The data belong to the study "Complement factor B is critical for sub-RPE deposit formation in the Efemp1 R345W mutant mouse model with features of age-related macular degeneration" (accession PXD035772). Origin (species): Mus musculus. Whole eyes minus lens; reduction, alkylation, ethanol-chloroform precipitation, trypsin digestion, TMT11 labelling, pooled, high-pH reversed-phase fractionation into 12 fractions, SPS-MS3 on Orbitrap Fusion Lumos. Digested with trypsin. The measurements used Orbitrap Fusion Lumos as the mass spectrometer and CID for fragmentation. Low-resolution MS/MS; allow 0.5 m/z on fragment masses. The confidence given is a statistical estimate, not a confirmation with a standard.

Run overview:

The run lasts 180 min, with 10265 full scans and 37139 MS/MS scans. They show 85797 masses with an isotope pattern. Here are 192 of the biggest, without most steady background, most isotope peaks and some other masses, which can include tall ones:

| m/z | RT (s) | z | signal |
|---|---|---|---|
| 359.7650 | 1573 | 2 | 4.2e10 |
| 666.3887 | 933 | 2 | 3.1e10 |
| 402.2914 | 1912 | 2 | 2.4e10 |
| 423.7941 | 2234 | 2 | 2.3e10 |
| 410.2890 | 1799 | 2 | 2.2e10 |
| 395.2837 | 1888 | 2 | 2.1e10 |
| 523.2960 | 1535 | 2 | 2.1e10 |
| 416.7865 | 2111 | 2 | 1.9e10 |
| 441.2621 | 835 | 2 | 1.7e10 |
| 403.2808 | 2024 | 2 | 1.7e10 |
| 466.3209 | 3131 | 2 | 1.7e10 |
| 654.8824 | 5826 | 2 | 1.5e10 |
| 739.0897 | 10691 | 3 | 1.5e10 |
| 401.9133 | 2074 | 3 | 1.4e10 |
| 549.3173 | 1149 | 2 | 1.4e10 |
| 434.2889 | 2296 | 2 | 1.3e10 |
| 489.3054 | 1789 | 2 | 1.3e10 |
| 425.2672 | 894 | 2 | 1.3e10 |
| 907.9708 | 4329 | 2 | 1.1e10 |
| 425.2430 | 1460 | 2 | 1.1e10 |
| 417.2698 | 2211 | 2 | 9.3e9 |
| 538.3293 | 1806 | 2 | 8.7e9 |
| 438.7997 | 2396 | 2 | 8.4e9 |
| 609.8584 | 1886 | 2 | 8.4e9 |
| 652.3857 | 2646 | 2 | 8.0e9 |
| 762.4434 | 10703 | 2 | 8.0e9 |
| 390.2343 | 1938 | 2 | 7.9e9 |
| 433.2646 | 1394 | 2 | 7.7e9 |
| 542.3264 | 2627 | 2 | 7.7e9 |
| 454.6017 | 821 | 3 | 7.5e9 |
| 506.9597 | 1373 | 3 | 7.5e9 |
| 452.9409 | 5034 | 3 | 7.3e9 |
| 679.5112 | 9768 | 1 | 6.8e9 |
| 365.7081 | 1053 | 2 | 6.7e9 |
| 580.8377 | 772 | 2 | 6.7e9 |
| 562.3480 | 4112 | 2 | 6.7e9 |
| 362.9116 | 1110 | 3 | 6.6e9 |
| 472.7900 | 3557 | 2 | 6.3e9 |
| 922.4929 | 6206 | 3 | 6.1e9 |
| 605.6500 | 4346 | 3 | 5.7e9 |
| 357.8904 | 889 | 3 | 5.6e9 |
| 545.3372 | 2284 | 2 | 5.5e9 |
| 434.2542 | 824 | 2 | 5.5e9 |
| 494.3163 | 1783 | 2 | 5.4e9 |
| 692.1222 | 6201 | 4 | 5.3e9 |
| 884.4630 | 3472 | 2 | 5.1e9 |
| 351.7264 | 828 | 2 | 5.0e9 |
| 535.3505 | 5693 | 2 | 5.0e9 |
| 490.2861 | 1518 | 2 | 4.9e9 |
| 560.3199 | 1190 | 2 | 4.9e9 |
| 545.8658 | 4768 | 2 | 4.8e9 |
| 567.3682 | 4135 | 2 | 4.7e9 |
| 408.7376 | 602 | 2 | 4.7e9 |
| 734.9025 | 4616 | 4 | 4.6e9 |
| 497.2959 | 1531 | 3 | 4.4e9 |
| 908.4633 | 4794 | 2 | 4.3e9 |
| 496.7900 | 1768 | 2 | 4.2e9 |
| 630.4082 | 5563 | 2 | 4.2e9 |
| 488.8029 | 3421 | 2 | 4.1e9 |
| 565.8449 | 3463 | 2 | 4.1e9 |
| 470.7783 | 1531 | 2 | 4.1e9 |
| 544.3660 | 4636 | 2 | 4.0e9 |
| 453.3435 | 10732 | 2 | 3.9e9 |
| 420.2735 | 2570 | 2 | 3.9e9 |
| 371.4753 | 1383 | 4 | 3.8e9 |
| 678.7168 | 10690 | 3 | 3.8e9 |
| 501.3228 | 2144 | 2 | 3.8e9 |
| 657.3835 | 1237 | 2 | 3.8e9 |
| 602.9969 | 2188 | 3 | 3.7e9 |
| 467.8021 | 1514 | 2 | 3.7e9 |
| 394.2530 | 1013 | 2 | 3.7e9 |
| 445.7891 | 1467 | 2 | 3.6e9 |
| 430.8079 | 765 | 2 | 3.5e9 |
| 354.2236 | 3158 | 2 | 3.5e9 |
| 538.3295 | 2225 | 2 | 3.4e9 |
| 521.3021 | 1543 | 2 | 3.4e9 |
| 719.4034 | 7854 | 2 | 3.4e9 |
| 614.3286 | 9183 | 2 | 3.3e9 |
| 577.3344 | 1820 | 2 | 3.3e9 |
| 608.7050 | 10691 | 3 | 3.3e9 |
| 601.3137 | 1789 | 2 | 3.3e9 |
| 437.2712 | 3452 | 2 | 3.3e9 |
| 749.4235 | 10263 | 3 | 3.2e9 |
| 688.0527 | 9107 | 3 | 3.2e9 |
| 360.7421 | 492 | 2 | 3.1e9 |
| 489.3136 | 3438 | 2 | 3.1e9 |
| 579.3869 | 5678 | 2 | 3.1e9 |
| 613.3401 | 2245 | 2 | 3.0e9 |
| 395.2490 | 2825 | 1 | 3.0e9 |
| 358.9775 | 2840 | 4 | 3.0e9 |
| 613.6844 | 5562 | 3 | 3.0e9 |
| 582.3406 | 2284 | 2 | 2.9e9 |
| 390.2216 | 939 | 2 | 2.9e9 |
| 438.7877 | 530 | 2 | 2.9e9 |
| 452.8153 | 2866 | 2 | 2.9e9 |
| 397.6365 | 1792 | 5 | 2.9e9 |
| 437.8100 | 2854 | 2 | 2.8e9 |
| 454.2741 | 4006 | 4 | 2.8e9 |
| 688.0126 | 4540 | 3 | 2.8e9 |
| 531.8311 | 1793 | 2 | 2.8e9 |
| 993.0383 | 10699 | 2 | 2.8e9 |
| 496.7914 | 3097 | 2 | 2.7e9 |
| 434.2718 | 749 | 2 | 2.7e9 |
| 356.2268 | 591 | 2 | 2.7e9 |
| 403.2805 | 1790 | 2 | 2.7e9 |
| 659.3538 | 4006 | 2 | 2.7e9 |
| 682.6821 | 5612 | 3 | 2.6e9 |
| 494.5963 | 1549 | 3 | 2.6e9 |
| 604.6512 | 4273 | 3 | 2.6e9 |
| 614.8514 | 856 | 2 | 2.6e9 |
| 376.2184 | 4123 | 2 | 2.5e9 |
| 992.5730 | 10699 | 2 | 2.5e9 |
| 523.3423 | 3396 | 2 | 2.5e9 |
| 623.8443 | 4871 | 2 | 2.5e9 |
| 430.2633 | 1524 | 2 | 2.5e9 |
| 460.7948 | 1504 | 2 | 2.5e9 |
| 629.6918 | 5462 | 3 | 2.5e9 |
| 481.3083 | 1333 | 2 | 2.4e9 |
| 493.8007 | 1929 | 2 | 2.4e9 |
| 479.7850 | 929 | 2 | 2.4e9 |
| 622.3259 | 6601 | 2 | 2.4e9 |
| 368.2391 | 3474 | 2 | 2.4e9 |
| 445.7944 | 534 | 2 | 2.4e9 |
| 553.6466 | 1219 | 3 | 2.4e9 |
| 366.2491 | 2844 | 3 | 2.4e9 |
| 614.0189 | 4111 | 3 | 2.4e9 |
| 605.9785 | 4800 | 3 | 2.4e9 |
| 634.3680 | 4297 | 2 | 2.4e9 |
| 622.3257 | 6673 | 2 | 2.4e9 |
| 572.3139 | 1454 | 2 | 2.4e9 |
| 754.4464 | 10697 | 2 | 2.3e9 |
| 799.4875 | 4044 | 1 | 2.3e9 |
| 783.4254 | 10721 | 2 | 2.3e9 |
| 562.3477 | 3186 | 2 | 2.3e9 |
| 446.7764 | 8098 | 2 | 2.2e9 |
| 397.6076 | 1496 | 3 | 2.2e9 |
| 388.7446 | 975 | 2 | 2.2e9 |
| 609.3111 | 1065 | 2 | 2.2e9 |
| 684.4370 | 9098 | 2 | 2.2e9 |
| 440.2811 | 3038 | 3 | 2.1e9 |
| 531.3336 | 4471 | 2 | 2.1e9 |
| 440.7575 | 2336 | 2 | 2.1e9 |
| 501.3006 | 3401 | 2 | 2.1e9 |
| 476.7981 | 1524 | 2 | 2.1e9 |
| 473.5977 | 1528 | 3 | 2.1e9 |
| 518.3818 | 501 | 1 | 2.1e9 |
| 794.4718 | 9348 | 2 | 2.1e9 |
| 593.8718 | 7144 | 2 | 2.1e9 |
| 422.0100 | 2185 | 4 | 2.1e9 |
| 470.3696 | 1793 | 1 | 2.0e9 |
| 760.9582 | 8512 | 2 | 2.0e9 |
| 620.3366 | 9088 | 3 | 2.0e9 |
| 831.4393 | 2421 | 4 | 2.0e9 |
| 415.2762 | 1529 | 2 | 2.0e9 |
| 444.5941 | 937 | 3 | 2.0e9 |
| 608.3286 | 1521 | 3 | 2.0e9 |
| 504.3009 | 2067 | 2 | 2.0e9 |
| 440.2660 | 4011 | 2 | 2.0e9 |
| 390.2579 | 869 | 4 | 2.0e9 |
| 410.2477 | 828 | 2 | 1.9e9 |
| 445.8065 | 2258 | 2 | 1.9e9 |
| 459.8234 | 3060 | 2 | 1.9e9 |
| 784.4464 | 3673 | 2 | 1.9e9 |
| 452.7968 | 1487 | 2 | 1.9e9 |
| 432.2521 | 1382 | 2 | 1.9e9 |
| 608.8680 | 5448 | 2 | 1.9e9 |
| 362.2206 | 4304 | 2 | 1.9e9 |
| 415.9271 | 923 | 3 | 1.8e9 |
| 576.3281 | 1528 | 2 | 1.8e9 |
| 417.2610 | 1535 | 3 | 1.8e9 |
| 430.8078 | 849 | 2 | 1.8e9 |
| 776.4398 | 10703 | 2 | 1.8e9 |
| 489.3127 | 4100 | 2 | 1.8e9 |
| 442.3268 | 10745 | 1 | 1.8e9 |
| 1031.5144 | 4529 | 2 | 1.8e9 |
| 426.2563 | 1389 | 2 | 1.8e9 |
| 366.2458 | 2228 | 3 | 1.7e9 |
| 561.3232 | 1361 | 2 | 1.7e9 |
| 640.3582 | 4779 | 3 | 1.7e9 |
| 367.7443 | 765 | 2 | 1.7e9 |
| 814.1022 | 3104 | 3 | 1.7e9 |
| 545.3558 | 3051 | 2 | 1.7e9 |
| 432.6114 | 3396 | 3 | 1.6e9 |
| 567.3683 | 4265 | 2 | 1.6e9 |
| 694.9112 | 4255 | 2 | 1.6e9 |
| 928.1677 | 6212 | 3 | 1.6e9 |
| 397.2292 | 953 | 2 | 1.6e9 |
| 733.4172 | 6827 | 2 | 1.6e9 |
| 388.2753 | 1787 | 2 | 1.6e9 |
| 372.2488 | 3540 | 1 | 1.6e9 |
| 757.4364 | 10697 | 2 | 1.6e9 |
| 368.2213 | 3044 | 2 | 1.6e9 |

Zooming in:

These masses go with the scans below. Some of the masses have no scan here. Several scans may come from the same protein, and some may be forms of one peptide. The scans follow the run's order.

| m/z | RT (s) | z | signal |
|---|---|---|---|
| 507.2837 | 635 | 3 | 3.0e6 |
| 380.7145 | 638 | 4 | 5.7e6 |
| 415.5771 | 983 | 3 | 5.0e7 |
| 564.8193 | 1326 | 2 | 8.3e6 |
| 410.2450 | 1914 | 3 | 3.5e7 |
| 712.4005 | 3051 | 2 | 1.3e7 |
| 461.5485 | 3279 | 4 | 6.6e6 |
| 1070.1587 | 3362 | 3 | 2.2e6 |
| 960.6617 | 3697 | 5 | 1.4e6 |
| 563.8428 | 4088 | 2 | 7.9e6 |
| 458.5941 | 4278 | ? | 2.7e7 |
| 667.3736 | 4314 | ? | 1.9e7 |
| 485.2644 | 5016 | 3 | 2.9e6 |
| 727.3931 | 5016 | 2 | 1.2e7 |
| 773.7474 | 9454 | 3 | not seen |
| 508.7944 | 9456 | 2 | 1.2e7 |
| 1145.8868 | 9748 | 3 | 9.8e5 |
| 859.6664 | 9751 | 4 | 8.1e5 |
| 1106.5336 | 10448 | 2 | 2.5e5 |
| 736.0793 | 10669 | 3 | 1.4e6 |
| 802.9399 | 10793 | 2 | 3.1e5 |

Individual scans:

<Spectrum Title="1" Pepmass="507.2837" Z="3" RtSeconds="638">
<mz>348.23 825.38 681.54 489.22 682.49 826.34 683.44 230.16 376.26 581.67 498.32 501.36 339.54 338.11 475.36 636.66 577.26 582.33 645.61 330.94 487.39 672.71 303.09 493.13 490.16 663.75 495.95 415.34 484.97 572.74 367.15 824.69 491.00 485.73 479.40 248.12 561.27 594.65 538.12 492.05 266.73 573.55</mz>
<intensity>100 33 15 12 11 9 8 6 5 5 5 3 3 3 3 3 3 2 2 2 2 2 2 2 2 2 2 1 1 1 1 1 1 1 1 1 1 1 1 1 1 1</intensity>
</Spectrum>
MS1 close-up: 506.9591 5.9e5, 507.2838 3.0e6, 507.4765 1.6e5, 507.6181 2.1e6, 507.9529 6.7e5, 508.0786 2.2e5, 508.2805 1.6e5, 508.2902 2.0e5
Candidate sequences: {"[+229.1629]-HSQQDYRK[+229.1629]": "95%"}
Source protein: Inositol 1,4,5-trisphosphate-gated calcium channel ITPR1 (Itpr1, P11881) (or a close relative)
Annotated peaks:
376.26 y1
348.23 y3^2
577.26 y7^2
582.33 b3
825.38 b5
501.36 prec-18^3
826.34 b5 M+1

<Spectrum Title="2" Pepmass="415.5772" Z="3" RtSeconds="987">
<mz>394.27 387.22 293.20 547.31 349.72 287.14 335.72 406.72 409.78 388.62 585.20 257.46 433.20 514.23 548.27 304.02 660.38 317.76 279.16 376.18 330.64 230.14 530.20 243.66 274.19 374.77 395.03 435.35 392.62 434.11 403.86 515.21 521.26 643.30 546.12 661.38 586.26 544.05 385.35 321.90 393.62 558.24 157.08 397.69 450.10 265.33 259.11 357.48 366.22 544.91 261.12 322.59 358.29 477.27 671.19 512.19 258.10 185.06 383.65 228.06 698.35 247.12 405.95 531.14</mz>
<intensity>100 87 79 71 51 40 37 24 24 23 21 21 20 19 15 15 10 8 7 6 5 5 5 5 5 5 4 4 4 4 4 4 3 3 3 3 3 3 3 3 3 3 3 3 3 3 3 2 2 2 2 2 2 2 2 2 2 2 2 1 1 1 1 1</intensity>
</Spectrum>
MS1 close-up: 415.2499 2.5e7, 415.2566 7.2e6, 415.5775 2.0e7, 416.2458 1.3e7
Candidate sequences: {"[+229.1629]-M[+15.9949]HAINGK[+229.1629]": "99%"}
Source protein: Ceruloplasmin (Cp, Q61147) (or a close relative)
Annotated peaks:
376.18 y1
433.20 y2
547.31 y3
660.38 y4
330.64 y4^2
366.22 y5^2
514.23 b2
257.46 b2^2
585.20 b3
293.20 b3^2
698.35 b4
349.72 b4^2
406.72 b5^2
409.78 prec-18^3
434.11 y2 M+1
515.21 b2 M+1
548.27 y3 M+1
586.26 b3 M+1
661.38 y4 M+1

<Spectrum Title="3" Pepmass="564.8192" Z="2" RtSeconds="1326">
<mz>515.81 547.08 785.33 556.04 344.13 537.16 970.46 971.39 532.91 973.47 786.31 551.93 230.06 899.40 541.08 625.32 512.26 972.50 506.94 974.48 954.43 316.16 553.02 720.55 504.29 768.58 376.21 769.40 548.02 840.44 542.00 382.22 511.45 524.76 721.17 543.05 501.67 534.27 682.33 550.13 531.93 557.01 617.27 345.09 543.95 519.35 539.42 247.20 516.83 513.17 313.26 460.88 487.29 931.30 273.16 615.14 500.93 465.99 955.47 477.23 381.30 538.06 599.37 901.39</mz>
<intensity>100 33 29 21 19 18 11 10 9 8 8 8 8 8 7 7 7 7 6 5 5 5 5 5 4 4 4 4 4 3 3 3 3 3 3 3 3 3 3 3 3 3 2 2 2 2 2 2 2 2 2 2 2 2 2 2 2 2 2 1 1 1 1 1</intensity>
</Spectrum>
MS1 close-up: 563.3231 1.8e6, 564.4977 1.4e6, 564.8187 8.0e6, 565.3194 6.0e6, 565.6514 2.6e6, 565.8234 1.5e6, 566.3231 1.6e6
Candidate sequences: {"[+229.1629]-NPALGSANR": "99%"}
Source protein: Lactoperoxidase (Lpo, Q5SW46)
Annotated peaks:
504.29 y5
617.27 y6
785.33 y8
344.13 b1
512.26 b3
625.32 b4
682.33 b5
769.40 b6
840.44 b7
954.43 b8
316.16 a1
556.04 prec-18^2
513.17 b3 M+1
786.31 y8 M+1
955.47 b8 M+1

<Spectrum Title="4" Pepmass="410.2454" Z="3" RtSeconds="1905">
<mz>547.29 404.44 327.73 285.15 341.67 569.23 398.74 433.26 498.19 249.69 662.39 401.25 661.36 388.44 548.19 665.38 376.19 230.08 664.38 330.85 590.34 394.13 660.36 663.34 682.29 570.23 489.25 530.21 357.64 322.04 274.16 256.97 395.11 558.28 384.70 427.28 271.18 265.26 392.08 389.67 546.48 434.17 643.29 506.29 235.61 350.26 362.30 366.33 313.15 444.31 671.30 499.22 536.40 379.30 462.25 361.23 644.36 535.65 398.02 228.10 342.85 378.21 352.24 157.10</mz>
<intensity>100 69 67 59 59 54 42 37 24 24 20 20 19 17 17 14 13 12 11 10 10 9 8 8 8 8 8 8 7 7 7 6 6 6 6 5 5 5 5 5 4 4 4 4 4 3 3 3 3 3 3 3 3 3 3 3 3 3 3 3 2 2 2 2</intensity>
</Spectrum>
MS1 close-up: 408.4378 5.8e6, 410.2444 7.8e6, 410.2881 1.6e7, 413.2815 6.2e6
Relative to scan 2, this peptide measures about 16.00 Da lighter. The peaks in common include scan 2's y1, y2, y3, y4 and y4^2. Shifted by that mass, divided by the ion's charge: that scan's b2 to 498.19, b2^2 to 249.69, b3 to 569.23, b3^2 to 285.15, b4 to 682.29.
Candidate sequences: {"[+229.1629]-MHAINGK[+229.1629]": "99%"}
Source protein: Ceruloplasmin (Cp, Q61147) (or a close relative)
Annotated peaks:
376.19 y1
433.26 y2
547.29 y3
660.36 y4
330.85 y4^2
361.23 b1
498.19 b2
249.69 b2^2
569.23 b3
285.15 b3^2
682.29 b4
341.67 b4^2
398.74 b5^2
530.21 y3-17
404.44 prec-18^3
434.17 y2 M+1
499.22 b2 M+1
548.19 y3 M+1
570.23 b3 M+1

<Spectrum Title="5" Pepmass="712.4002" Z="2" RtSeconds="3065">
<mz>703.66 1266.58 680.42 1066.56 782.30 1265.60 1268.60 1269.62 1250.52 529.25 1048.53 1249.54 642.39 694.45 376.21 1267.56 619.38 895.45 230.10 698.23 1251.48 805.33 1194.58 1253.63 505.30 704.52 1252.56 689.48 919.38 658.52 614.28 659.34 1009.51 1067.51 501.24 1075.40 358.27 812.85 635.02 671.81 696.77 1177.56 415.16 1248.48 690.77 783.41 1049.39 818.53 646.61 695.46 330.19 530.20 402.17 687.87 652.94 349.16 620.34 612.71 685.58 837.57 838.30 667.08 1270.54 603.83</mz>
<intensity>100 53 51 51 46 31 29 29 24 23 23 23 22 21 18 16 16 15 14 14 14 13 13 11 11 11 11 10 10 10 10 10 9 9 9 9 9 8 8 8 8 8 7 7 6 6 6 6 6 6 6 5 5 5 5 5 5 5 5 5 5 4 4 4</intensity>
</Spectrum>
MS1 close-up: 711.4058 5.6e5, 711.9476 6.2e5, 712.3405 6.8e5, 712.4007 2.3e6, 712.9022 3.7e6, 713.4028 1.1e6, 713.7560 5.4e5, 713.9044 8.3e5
Candidate sequences: {"[+229.1629]-QGNIYNEK[+229.1629]": "99%"}
Source protein: Cadherin-5 (Cdh5, P55284)
Annotated peaks:
376.21 y1
505.30 y2
619.38 y3
782.30 y4
895.45 y5
1009.51 y6
1066.56 y7
415.16 b2
529.25 b3
642.39 b4
805.33 b5
919.38 b6
1048.53 b7
330.19 a1
501.24 a3
358.27 b1 or y1-18
703.66 prec-18^2
530.20 b3 M+1
620.34 y3 M+1
783.41 y4 M+1
1049.39 b7 M+1
1067.51 y7 M+1

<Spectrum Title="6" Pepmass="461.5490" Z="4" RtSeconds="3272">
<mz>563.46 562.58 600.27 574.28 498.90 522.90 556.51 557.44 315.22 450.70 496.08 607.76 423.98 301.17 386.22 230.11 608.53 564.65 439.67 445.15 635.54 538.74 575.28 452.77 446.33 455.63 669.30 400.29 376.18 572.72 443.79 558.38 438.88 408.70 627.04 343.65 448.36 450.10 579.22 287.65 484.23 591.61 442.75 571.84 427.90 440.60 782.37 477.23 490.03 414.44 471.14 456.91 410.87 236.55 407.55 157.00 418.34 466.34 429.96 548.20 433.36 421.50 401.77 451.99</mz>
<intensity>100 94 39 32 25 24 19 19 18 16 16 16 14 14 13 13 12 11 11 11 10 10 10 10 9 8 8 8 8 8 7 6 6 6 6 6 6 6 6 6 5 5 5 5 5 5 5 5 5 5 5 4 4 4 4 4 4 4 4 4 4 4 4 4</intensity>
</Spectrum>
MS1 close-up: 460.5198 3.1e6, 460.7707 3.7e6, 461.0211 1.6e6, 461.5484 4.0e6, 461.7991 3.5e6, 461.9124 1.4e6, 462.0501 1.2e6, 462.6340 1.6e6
Candidate sequences: {"[+229.1629]-RNEGIIK[+229.1629]PTK[+229.1629]": "99%"}
Source protein: Cadherin-5 (Cdh5, P55284)
Annotated peaks:
376.18 y1
477.23 y2
574.28 y3
522.90 y5^2
607.76 y7^2
386.22 b1
315.22 b3^2
400.29 b5^2
635.54 b7^2
557.44 y3-17
669.30 b4-17
558.38 y3-17 M+1
575.28 y3 M+1

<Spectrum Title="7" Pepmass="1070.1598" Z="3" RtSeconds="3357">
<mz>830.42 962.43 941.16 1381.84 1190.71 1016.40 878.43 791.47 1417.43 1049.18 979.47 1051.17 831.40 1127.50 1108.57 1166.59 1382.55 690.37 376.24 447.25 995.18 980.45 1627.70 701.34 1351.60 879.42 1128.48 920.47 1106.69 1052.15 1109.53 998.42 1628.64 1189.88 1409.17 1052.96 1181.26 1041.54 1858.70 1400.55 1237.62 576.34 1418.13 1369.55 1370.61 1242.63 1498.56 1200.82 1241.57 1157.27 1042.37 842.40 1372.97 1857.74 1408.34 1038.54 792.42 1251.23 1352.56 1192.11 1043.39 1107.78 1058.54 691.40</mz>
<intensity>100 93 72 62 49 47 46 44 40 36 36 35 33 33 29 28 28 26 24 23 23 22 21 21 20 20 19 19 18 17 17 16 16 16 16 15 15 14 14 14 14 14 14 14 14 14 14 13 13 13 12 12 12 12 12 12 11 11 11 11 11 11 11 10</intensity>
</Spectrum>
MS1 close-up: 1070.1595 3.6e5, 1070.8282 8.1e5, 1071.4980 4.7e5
Candidate sequences: {"[+229.1629]-TSGPEEPAENQEETENEETSTNEAK[+229.1629]": "99%"}
Source protein: Endoplasmic reticulum junction formation protein lunapark (Lnpk, Q7TQ95)
Annotated peaks:
376.24 y1
447.25 y2
576.34 y3
690.37 y4
878.43 y6
979.47 y7
1108.57 y8
1237.62 y9
1351.60 y10
1041.54 y16^2
1189.88 y19^2
701.34 b5
830.42 b6
998.42 b8
1127.50 b9
1241.57 b10
1369.55 b11
1498.56 b12
1627.70 b13
1857.74 b15
1051.17 b17^2
1381.84 b23^2
1417.43 b24^2
962.43 y7-17
1251.23 b21-18^2
791.47 y5 or y12^2
920.47 y14^2 or b15-18^2
691.40 y4 M+1
831.40 b6 M+1
879.42 y6 M+1
1128.48 b9 M+1
1370.61 b11 M+1
1628.64 b13 M+1
1858.70 b15 M+1

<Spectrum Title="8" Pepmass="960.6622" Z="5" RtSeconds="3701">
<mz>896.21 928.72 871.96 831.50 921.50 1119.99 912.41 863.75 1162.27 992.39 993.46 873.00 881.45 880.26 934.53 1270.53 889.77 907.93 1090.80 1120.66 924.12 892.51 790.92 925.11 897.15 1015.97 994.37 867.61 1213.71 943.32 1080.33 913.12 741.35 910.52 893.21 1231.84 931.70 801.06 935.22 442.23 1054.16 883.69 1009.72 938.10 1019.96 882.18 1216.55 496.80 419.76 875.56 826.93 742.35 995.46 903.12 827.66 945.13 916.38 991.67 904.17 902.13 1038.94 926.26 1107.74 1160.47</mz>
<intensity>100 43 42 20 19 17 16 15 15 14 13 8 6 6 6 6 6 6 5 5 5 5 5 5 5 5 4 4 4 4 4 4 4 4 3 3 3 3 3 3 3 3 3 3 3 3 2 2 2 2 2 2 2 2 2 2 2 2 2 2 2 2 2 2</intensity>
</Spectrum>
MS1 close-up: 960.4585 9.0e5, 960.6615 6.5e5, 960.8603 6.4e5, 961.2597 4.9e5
Candidate sequences: unassigned

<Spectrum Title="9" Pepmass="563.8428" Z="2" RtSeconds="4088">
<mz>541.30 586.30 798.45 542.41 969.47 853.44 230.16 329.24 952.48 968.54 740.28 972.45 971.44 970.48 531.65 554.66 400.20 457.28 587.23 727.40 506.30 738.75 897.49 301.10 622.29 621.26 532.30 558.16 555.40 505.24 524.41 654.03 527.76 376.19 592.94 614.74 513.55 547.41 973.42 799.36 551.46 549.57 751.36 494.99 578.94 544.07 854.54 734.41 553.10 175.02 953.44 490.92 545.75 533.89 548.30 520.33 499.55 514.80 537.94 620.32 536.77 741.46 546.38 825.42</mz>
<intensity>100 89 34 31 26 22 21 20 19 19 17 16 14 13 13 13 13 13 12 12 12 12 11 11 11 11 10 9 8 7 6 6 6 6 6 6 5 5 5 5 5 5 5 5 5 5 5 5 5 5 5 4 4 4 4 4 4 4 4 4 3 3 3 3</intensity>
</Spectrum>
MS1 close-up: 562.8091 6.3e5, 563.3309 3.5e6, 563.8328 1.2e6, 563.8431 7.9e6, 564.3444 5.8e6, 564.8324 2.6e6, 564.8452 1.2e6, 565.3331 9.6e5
Candidate sequences: {"[+229.1629]-VAGEPGLVR": "99%"}
Source protein: Striated muscle-specific serine/threonine-protein kinase (Speg, Q62407)
Annotated peaks:
175.02 y1
541.30 y5
727.40 y7
798.45 y8
329.24 b1
400.20 b2
457.28 b3
586.30 b4
740.28 b6
853.44 b7
952.48 b8
301.10 a1
825.42 a7
554.66 prec-18^2
542.41 y5 M+1
587.23 b4 M+1
741.46 b6 M+1
799.36 y8 M+1
854.54 b7 M+1
953.44 b8 M+1

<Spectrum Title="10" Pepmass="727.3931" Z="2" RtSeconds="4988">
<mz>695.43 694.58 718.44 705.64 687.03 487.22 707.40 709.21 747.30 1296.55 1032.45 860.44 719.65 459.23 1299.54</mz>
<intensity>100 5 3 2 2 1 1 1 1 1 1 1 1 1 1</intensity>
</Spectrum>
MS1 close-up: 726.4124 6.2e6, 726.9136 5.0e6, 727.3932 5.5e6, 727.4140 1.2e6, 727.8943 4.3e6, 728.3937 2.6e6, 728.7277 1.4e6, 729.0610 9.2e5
Candidate sequences: {"[+229.1629]-QEMELAM[+15.9949]K[+229.1629]": "90%"}
Source protein: Protein RUFY3 (Rufy3, Q9D394)
Annotated peaks:
487.22 b2
747.30 b4
860.44 b5
459.23 a2
718.44 prec-18^2

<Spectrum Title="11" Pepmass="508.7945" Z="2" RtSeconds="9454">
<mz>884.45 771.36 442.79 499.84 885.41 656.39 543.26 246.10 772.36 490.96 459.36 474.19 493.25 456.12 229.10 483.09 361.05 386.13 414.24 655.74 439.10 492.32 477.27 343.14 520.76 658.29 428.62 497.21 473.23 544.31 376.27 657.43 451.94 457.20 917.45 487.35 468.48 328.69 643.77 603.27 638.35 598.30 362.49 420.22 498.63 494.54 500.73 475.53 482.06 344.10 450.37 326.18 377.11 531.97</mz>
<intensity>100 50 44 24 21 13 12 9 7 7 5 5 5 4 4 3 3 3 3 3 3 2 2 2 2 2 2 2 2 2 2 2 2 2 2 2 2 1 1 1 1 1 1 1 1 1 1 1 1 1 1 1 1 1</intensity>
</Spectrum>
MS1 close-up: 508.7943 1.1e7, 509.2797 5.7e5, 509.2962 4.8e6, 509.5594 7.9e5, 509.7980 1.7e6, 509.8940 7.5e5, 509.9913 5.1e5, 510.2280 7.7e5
Candidate sequences: {"[+229.1629]-LAELDLN": "99%"}
Source protein: CTP synthase 2 (Ctps2, P70303)
Annotated peaks:
246.10 y2
361.05 y3
474.19 y4
414.24 b2
543.26 b3
656.39 b4
771.36 b5
884.45 b6
229.10 y2-17
456.12 y4-18
499.84 prec-18^2
544.31 b3 M+1
657.43 b4 M+1
772.36 b5 M+1
885.41 b6 M+1

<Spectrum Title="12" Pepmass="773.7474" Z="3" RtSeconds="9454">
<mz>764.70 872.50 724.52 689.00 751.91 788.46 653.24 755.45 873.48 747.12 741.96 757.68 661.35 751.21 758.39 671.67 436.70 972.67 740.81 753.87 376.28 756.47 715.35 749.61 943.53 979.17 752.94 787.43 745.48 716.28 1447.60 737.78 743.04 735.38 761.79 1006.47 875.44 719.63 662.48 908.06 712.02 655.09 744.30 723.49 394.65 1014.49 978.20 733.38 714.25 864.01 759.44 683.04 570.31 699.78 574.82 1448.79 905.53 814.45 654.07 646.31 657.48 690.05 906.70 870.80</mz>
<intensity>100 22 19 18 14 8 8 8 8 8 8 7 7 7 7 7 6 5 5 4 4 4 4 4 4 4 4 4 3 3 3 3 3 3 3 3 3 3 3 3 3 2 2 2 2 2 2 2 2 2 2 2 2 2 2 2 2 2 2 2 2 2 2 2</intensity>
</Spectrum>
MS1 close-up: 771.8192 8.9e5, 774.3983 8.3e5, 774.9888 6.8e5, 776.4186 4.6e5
Candidate sequences: {"[+229.1629]-GGGFLPM[+15.9949]TPMAAAPEGNVK[+229.1629]": "98%"}
Source protein: Inositol 1,4,5-trisphosphate-gated calcium channel ITPR1 (Itpr1, P11881)
Annotated peaks:
376.28 y1
646.31 y4
872.50 y6
436.70 y6^2
943.53 y7
1014.49 y8
661.35 b5
905.53 b7
1006.47 b8
653.24 b11^2
689.00 b12^2
724.52 b13^2
972.67 b18^2
715.35 b13-18^2
662.48 b5 M+1
873.48 y6 M+1

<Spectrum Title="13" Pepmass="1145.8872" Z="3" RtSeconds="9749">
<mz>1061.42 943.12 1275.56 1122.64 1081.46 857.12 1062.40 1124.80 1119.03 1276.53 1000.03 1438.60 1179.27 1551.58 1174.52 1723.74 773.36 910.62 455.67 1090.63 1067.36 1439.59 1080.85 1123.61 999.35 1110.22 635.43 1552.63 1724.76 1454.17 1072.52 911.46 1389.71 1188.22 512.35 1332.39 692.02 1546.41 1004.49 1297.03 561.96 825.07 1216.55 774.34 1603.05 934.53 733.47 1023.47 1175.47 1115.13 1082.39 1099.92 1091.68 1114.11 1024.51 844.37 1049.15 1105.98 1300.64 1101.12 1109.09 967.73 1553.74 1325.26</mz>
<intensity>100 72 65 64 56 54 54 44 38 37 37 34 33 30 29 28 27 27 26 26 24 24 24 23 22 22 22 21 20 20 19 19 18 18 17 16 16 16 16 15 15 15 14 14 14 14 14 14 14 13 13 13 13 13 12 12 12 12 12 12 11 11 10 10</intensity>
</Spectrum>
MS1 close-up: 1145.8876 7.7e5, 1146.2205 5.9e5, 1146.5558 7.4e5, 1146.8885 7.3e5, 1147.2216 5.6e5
Candidate sequences: {"[+229.1629]-VASGNDHLVM[+15.9949]LTNDGDLYTLGC[+57.0215]GEQGQLGR": "99%"}
Source protein: Regulator of chromosome condensation (Rcc1, Q8VE37)
Annotated peaks:
844.37 y8
1004.49 y9
1061.42 y10
1174.52 y11
1275.56 y12
1438.60 y13
1551.58 y14
1723.74 y16
1332.39 y24^2
773.36 b6
455.67 b7^2
1023.47 b8
512.35 b8^2
1122.64 b9
561.96 b9^2
635.43 b10^2
692.02 b11^2
857.12 b14^2
943.12 b16^2
999.35 b17^2
1081.46 b18^2
1188.22 b20^2
1216.55 b21^2
1297.03 b22^2
1325.26 b23^2
1454.17 b25^2
1546.41 b27^2
1603.05 b28^2
1179.27 b20-18^2
1072.52 b18-17^2 or b18-18^2
1389.71 y25^2 or b24^2
774.34 b6 M+1
1062.40 y10 M+1
1123.61 b9 M+1
1175.47 y11 M+1
1276.53 y12 M+1
1439.59 y13 M+1
1552.63 y14 M+1
1724.76 y16 M+1

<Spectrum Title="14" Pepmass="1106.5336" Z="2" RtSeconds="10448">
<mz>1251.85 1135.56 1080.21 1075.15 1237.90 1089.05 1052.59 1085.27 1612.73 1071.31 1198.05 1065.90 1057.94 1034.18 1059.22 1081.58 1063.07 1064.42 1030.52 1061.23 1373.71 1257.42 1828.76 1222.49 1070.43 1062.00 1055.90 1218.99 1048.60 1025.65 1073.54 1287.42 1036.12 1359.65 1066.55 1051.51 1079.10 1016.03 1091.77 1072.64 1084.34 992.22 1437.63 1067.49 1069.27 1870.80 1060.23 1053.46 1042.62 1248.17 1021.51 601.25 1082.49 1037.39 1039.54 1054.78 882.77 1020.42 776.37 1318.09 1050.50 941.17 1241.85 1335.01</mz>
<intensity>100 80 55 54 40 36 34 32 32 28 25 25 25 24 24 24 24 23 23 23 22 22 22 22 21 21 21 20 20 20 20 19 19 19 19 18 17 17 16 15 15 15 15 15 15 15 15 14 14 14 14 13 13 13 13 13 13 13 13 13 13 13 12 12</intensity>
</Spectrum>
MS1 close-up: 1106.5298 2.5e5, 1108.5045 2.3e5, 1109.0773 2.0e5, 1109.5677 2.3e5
Candidate sequences: {"[+229.1629]-LEEGGSC[+57.0215]GNSSEMFLPLR": "60%", "something unlisted": "40%"}
Source protein: B-cell lymphoma/leukemia 10 (Bcl10, Q9Z0H7), if the peptide is right
Annotated peaks:
776.37 y6
601.25 b3

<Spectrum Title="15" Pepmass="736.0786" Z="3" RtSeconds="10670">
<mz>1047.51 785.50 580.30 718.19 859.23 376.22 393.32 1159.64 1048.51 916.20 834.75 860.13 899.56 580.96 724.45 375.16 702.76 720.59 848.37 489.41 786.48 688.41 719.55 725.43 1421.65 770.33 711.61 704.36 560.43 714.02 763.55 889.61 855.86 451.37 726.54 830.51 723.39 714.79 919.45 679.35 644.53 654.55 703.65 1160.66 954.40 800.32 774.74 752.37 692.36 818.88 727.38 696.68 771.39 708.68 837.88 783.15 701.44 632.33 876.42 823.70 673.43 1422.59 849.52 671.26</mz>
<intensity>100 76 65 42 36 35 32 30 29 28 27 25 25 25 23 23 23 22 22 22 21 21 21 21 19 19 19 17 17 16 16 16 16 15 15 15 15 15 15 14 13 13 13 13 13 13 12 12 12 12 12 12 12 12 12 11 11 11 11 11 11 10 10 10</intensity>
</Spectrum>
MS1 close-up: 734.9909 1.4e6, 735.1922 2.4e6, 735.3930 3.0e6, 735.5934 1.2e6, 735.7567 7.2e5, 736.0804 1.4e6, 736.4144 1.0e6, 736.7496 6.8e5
Candidate sequences: {"[+229.1629]-IVDFGSAQPYNPQALK[+229.1629]": "99%"}
Source protein: Striated muscle-specific serine/threonine-protein kinase (Speg, Q62407)
Annotated peaks:
376.22 y1
489.41 y2
560.43 y3
688.41 y4
785.50 y5
393.32 y5^2
899.56 y6
1159.64 y8
580.30 y8^2
644.53 y9^2
723.39 y11^2
752.37 y12^2
704.36 b4
848.37 b6
919.45 b7
1047.51 b8
654.55 b10^2
1421.65 b11
711.61 b11^2
859.23 b14^2
916.20 b15^2
786.48 y5 M+1
849.52 b6 M+1
1048.51 b8 M+1
1160.66 y8 M+1
1422.59 b11 M+1

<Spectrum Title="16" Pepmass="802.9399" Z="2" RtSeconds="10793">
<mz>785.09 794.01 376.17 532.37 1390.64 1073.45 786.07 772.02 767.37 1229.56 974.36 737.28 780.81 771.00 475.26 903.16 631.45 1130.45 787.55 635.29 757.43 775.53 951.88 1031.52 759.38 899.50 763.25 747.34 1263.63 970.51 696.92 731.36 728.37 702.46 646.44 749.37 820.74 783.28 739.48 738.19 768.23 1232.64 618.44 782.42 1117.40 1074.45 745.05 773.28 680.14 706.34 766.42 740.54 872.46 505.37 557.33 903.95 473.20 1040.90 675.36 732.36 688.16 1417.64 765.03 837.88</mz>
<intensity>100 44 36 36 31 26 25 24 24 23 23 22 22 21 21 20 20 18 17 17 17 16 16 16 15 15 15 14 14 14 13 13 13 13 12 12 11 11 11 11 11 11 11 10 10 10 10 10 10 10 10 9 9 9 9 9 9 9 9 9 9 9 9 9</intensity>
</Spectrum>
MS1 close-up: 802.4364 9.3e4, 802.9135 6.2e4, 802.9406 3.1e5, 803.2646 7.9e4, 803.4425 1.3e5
Candidate sequences: {"[+42.0106]-M[+15.9949]DGIVTEVAVGVK[+229.1629]": "99%"}
Source protein: Polypyrimidine tract-binding protein 2 (Ptbp2, Q91Z31)
Annotated peaks:
376.17 y1
475.26 y2
532.37 y3
631.45 y4
702.46 y5
1031.52 y8
675.36 b6
974.36 b9
1073.45 b10
1130.45 b11
1229.56 b12
794.01 prec-18^2
1074.45 b10 M+1

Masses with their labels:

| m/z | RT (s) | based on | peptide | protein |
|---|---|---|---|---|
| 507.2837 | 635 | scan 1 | [+229.1629]-HSQQDYRK[+229.1629] | Itpr1 (or a close relative) |
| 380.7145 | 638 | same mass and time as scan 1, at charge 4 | [+229.1629]-HSQQDYRK[+229.1629] | Itpr1 (or a close relative) |
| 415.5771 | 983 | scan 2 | [+229.1629]-M[+15.9949]HAINGK[+229.1629] | Cp (or a close relative) |
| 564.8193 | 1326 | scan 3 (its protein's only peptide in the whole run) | [+229.1629]-NPALGSANR | Lpo (rests on one peptide) |
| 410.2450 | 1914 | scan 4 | [+229.1629]-MHAINGK[+229.1629] | Cp (or a close relative) |
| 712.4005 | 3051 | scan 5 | [+229.1629]-QGNIYNEK[+229.1629] | Cdh5 |
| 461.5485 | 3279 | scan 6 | [+229.1629]-RNEGIIK[+229.1629]PTK[+229.1629] | Cdh5 |
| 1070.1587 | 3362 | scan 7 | [+229.1629]-TSGPEEPAENQEETENEETSTNEAK[+229.1629] | Lnpk |
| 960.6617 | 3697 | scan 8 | not assigned | - |
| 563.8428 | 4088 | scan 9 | [+229.1629]-VAGEPGLVR | Speg |
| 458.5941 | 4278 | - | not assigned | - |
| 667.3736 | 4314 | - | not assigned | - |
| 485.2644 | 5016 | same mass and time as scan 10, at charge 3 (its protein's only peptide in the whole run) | [+229.1629]-QEMELAM[+15.9949]K[+229.1629] | Rufy3 (rests on one peptide) |
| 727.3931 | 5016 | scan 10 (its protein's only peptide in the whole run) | [+229.1629]-QEMELAM[+15.9949]K[+229.1629] | Rufy3 (rests on one peptide) |
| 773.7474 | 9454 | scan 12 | [+229.1629]-GGGFLPM[+15.9949]TPMAAAPEGNVK[+229.1629] | Itpr1 |
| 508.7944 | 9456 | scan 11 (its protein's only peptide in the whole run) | [+229.1629]-LAELDLN | Ctps2 (rests on one peptide) |
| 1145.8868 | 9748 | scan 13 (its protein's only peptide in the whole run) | [+229.1629]-VASGNDHLVM[+15.9949]LTNDGDLYTLGC[+57.0215]GEQGQLGR | Rcc1 (rests on one peptide) |
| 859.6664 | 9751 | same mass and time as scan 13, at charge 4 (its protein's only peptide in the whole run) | [+229.1629]-VASGNDHLVM[+15.9949]LTNDGDLYTLGC[+57.0215]GEQGQLGR | Rcc1 (rests on one peptide) |
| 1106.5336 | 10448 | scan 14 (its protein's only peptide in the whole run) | [+229.1629]-LEEGGSC[+57.0215]GNSSEMFLPLR (uncertain) | Bcl10, if the peptide is right (rests on one peptide) |
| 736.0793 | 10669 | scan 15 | [+229.1629]-IVDFGSAQPYNPQALK[+229.1629] | Speg |
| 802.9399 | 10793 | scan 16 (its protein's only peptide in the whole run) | [+42.0106]-M[+15.9949]DGIVTEVAVGVK[+229.1629] | Ptbp2 (rests on one peptide) |

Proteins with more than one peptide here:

- Scans 1 and 12: 2 peptides of Inositol 1,4,5-trisphosphate-gated calcium channel ITPR1 (Itpr1, P11881). These scans cover residues 562-569 and 938-956 of its 2749 residues. 1 of the peptides could also come from a close relative.
- Scans 5 and 6: 2 peptides of Cadherin-5 (Cdh5, P55284). These scans cover residues 312-321 and 423-430 of its 784 residues.
- Scans 9 and 15: 2 peptides of Striated muscle-specific serine/threonine-protein kinase (Speg, Q62407). These scans cover residues 2402-2410 and 3096-3111 of its 3262 residues.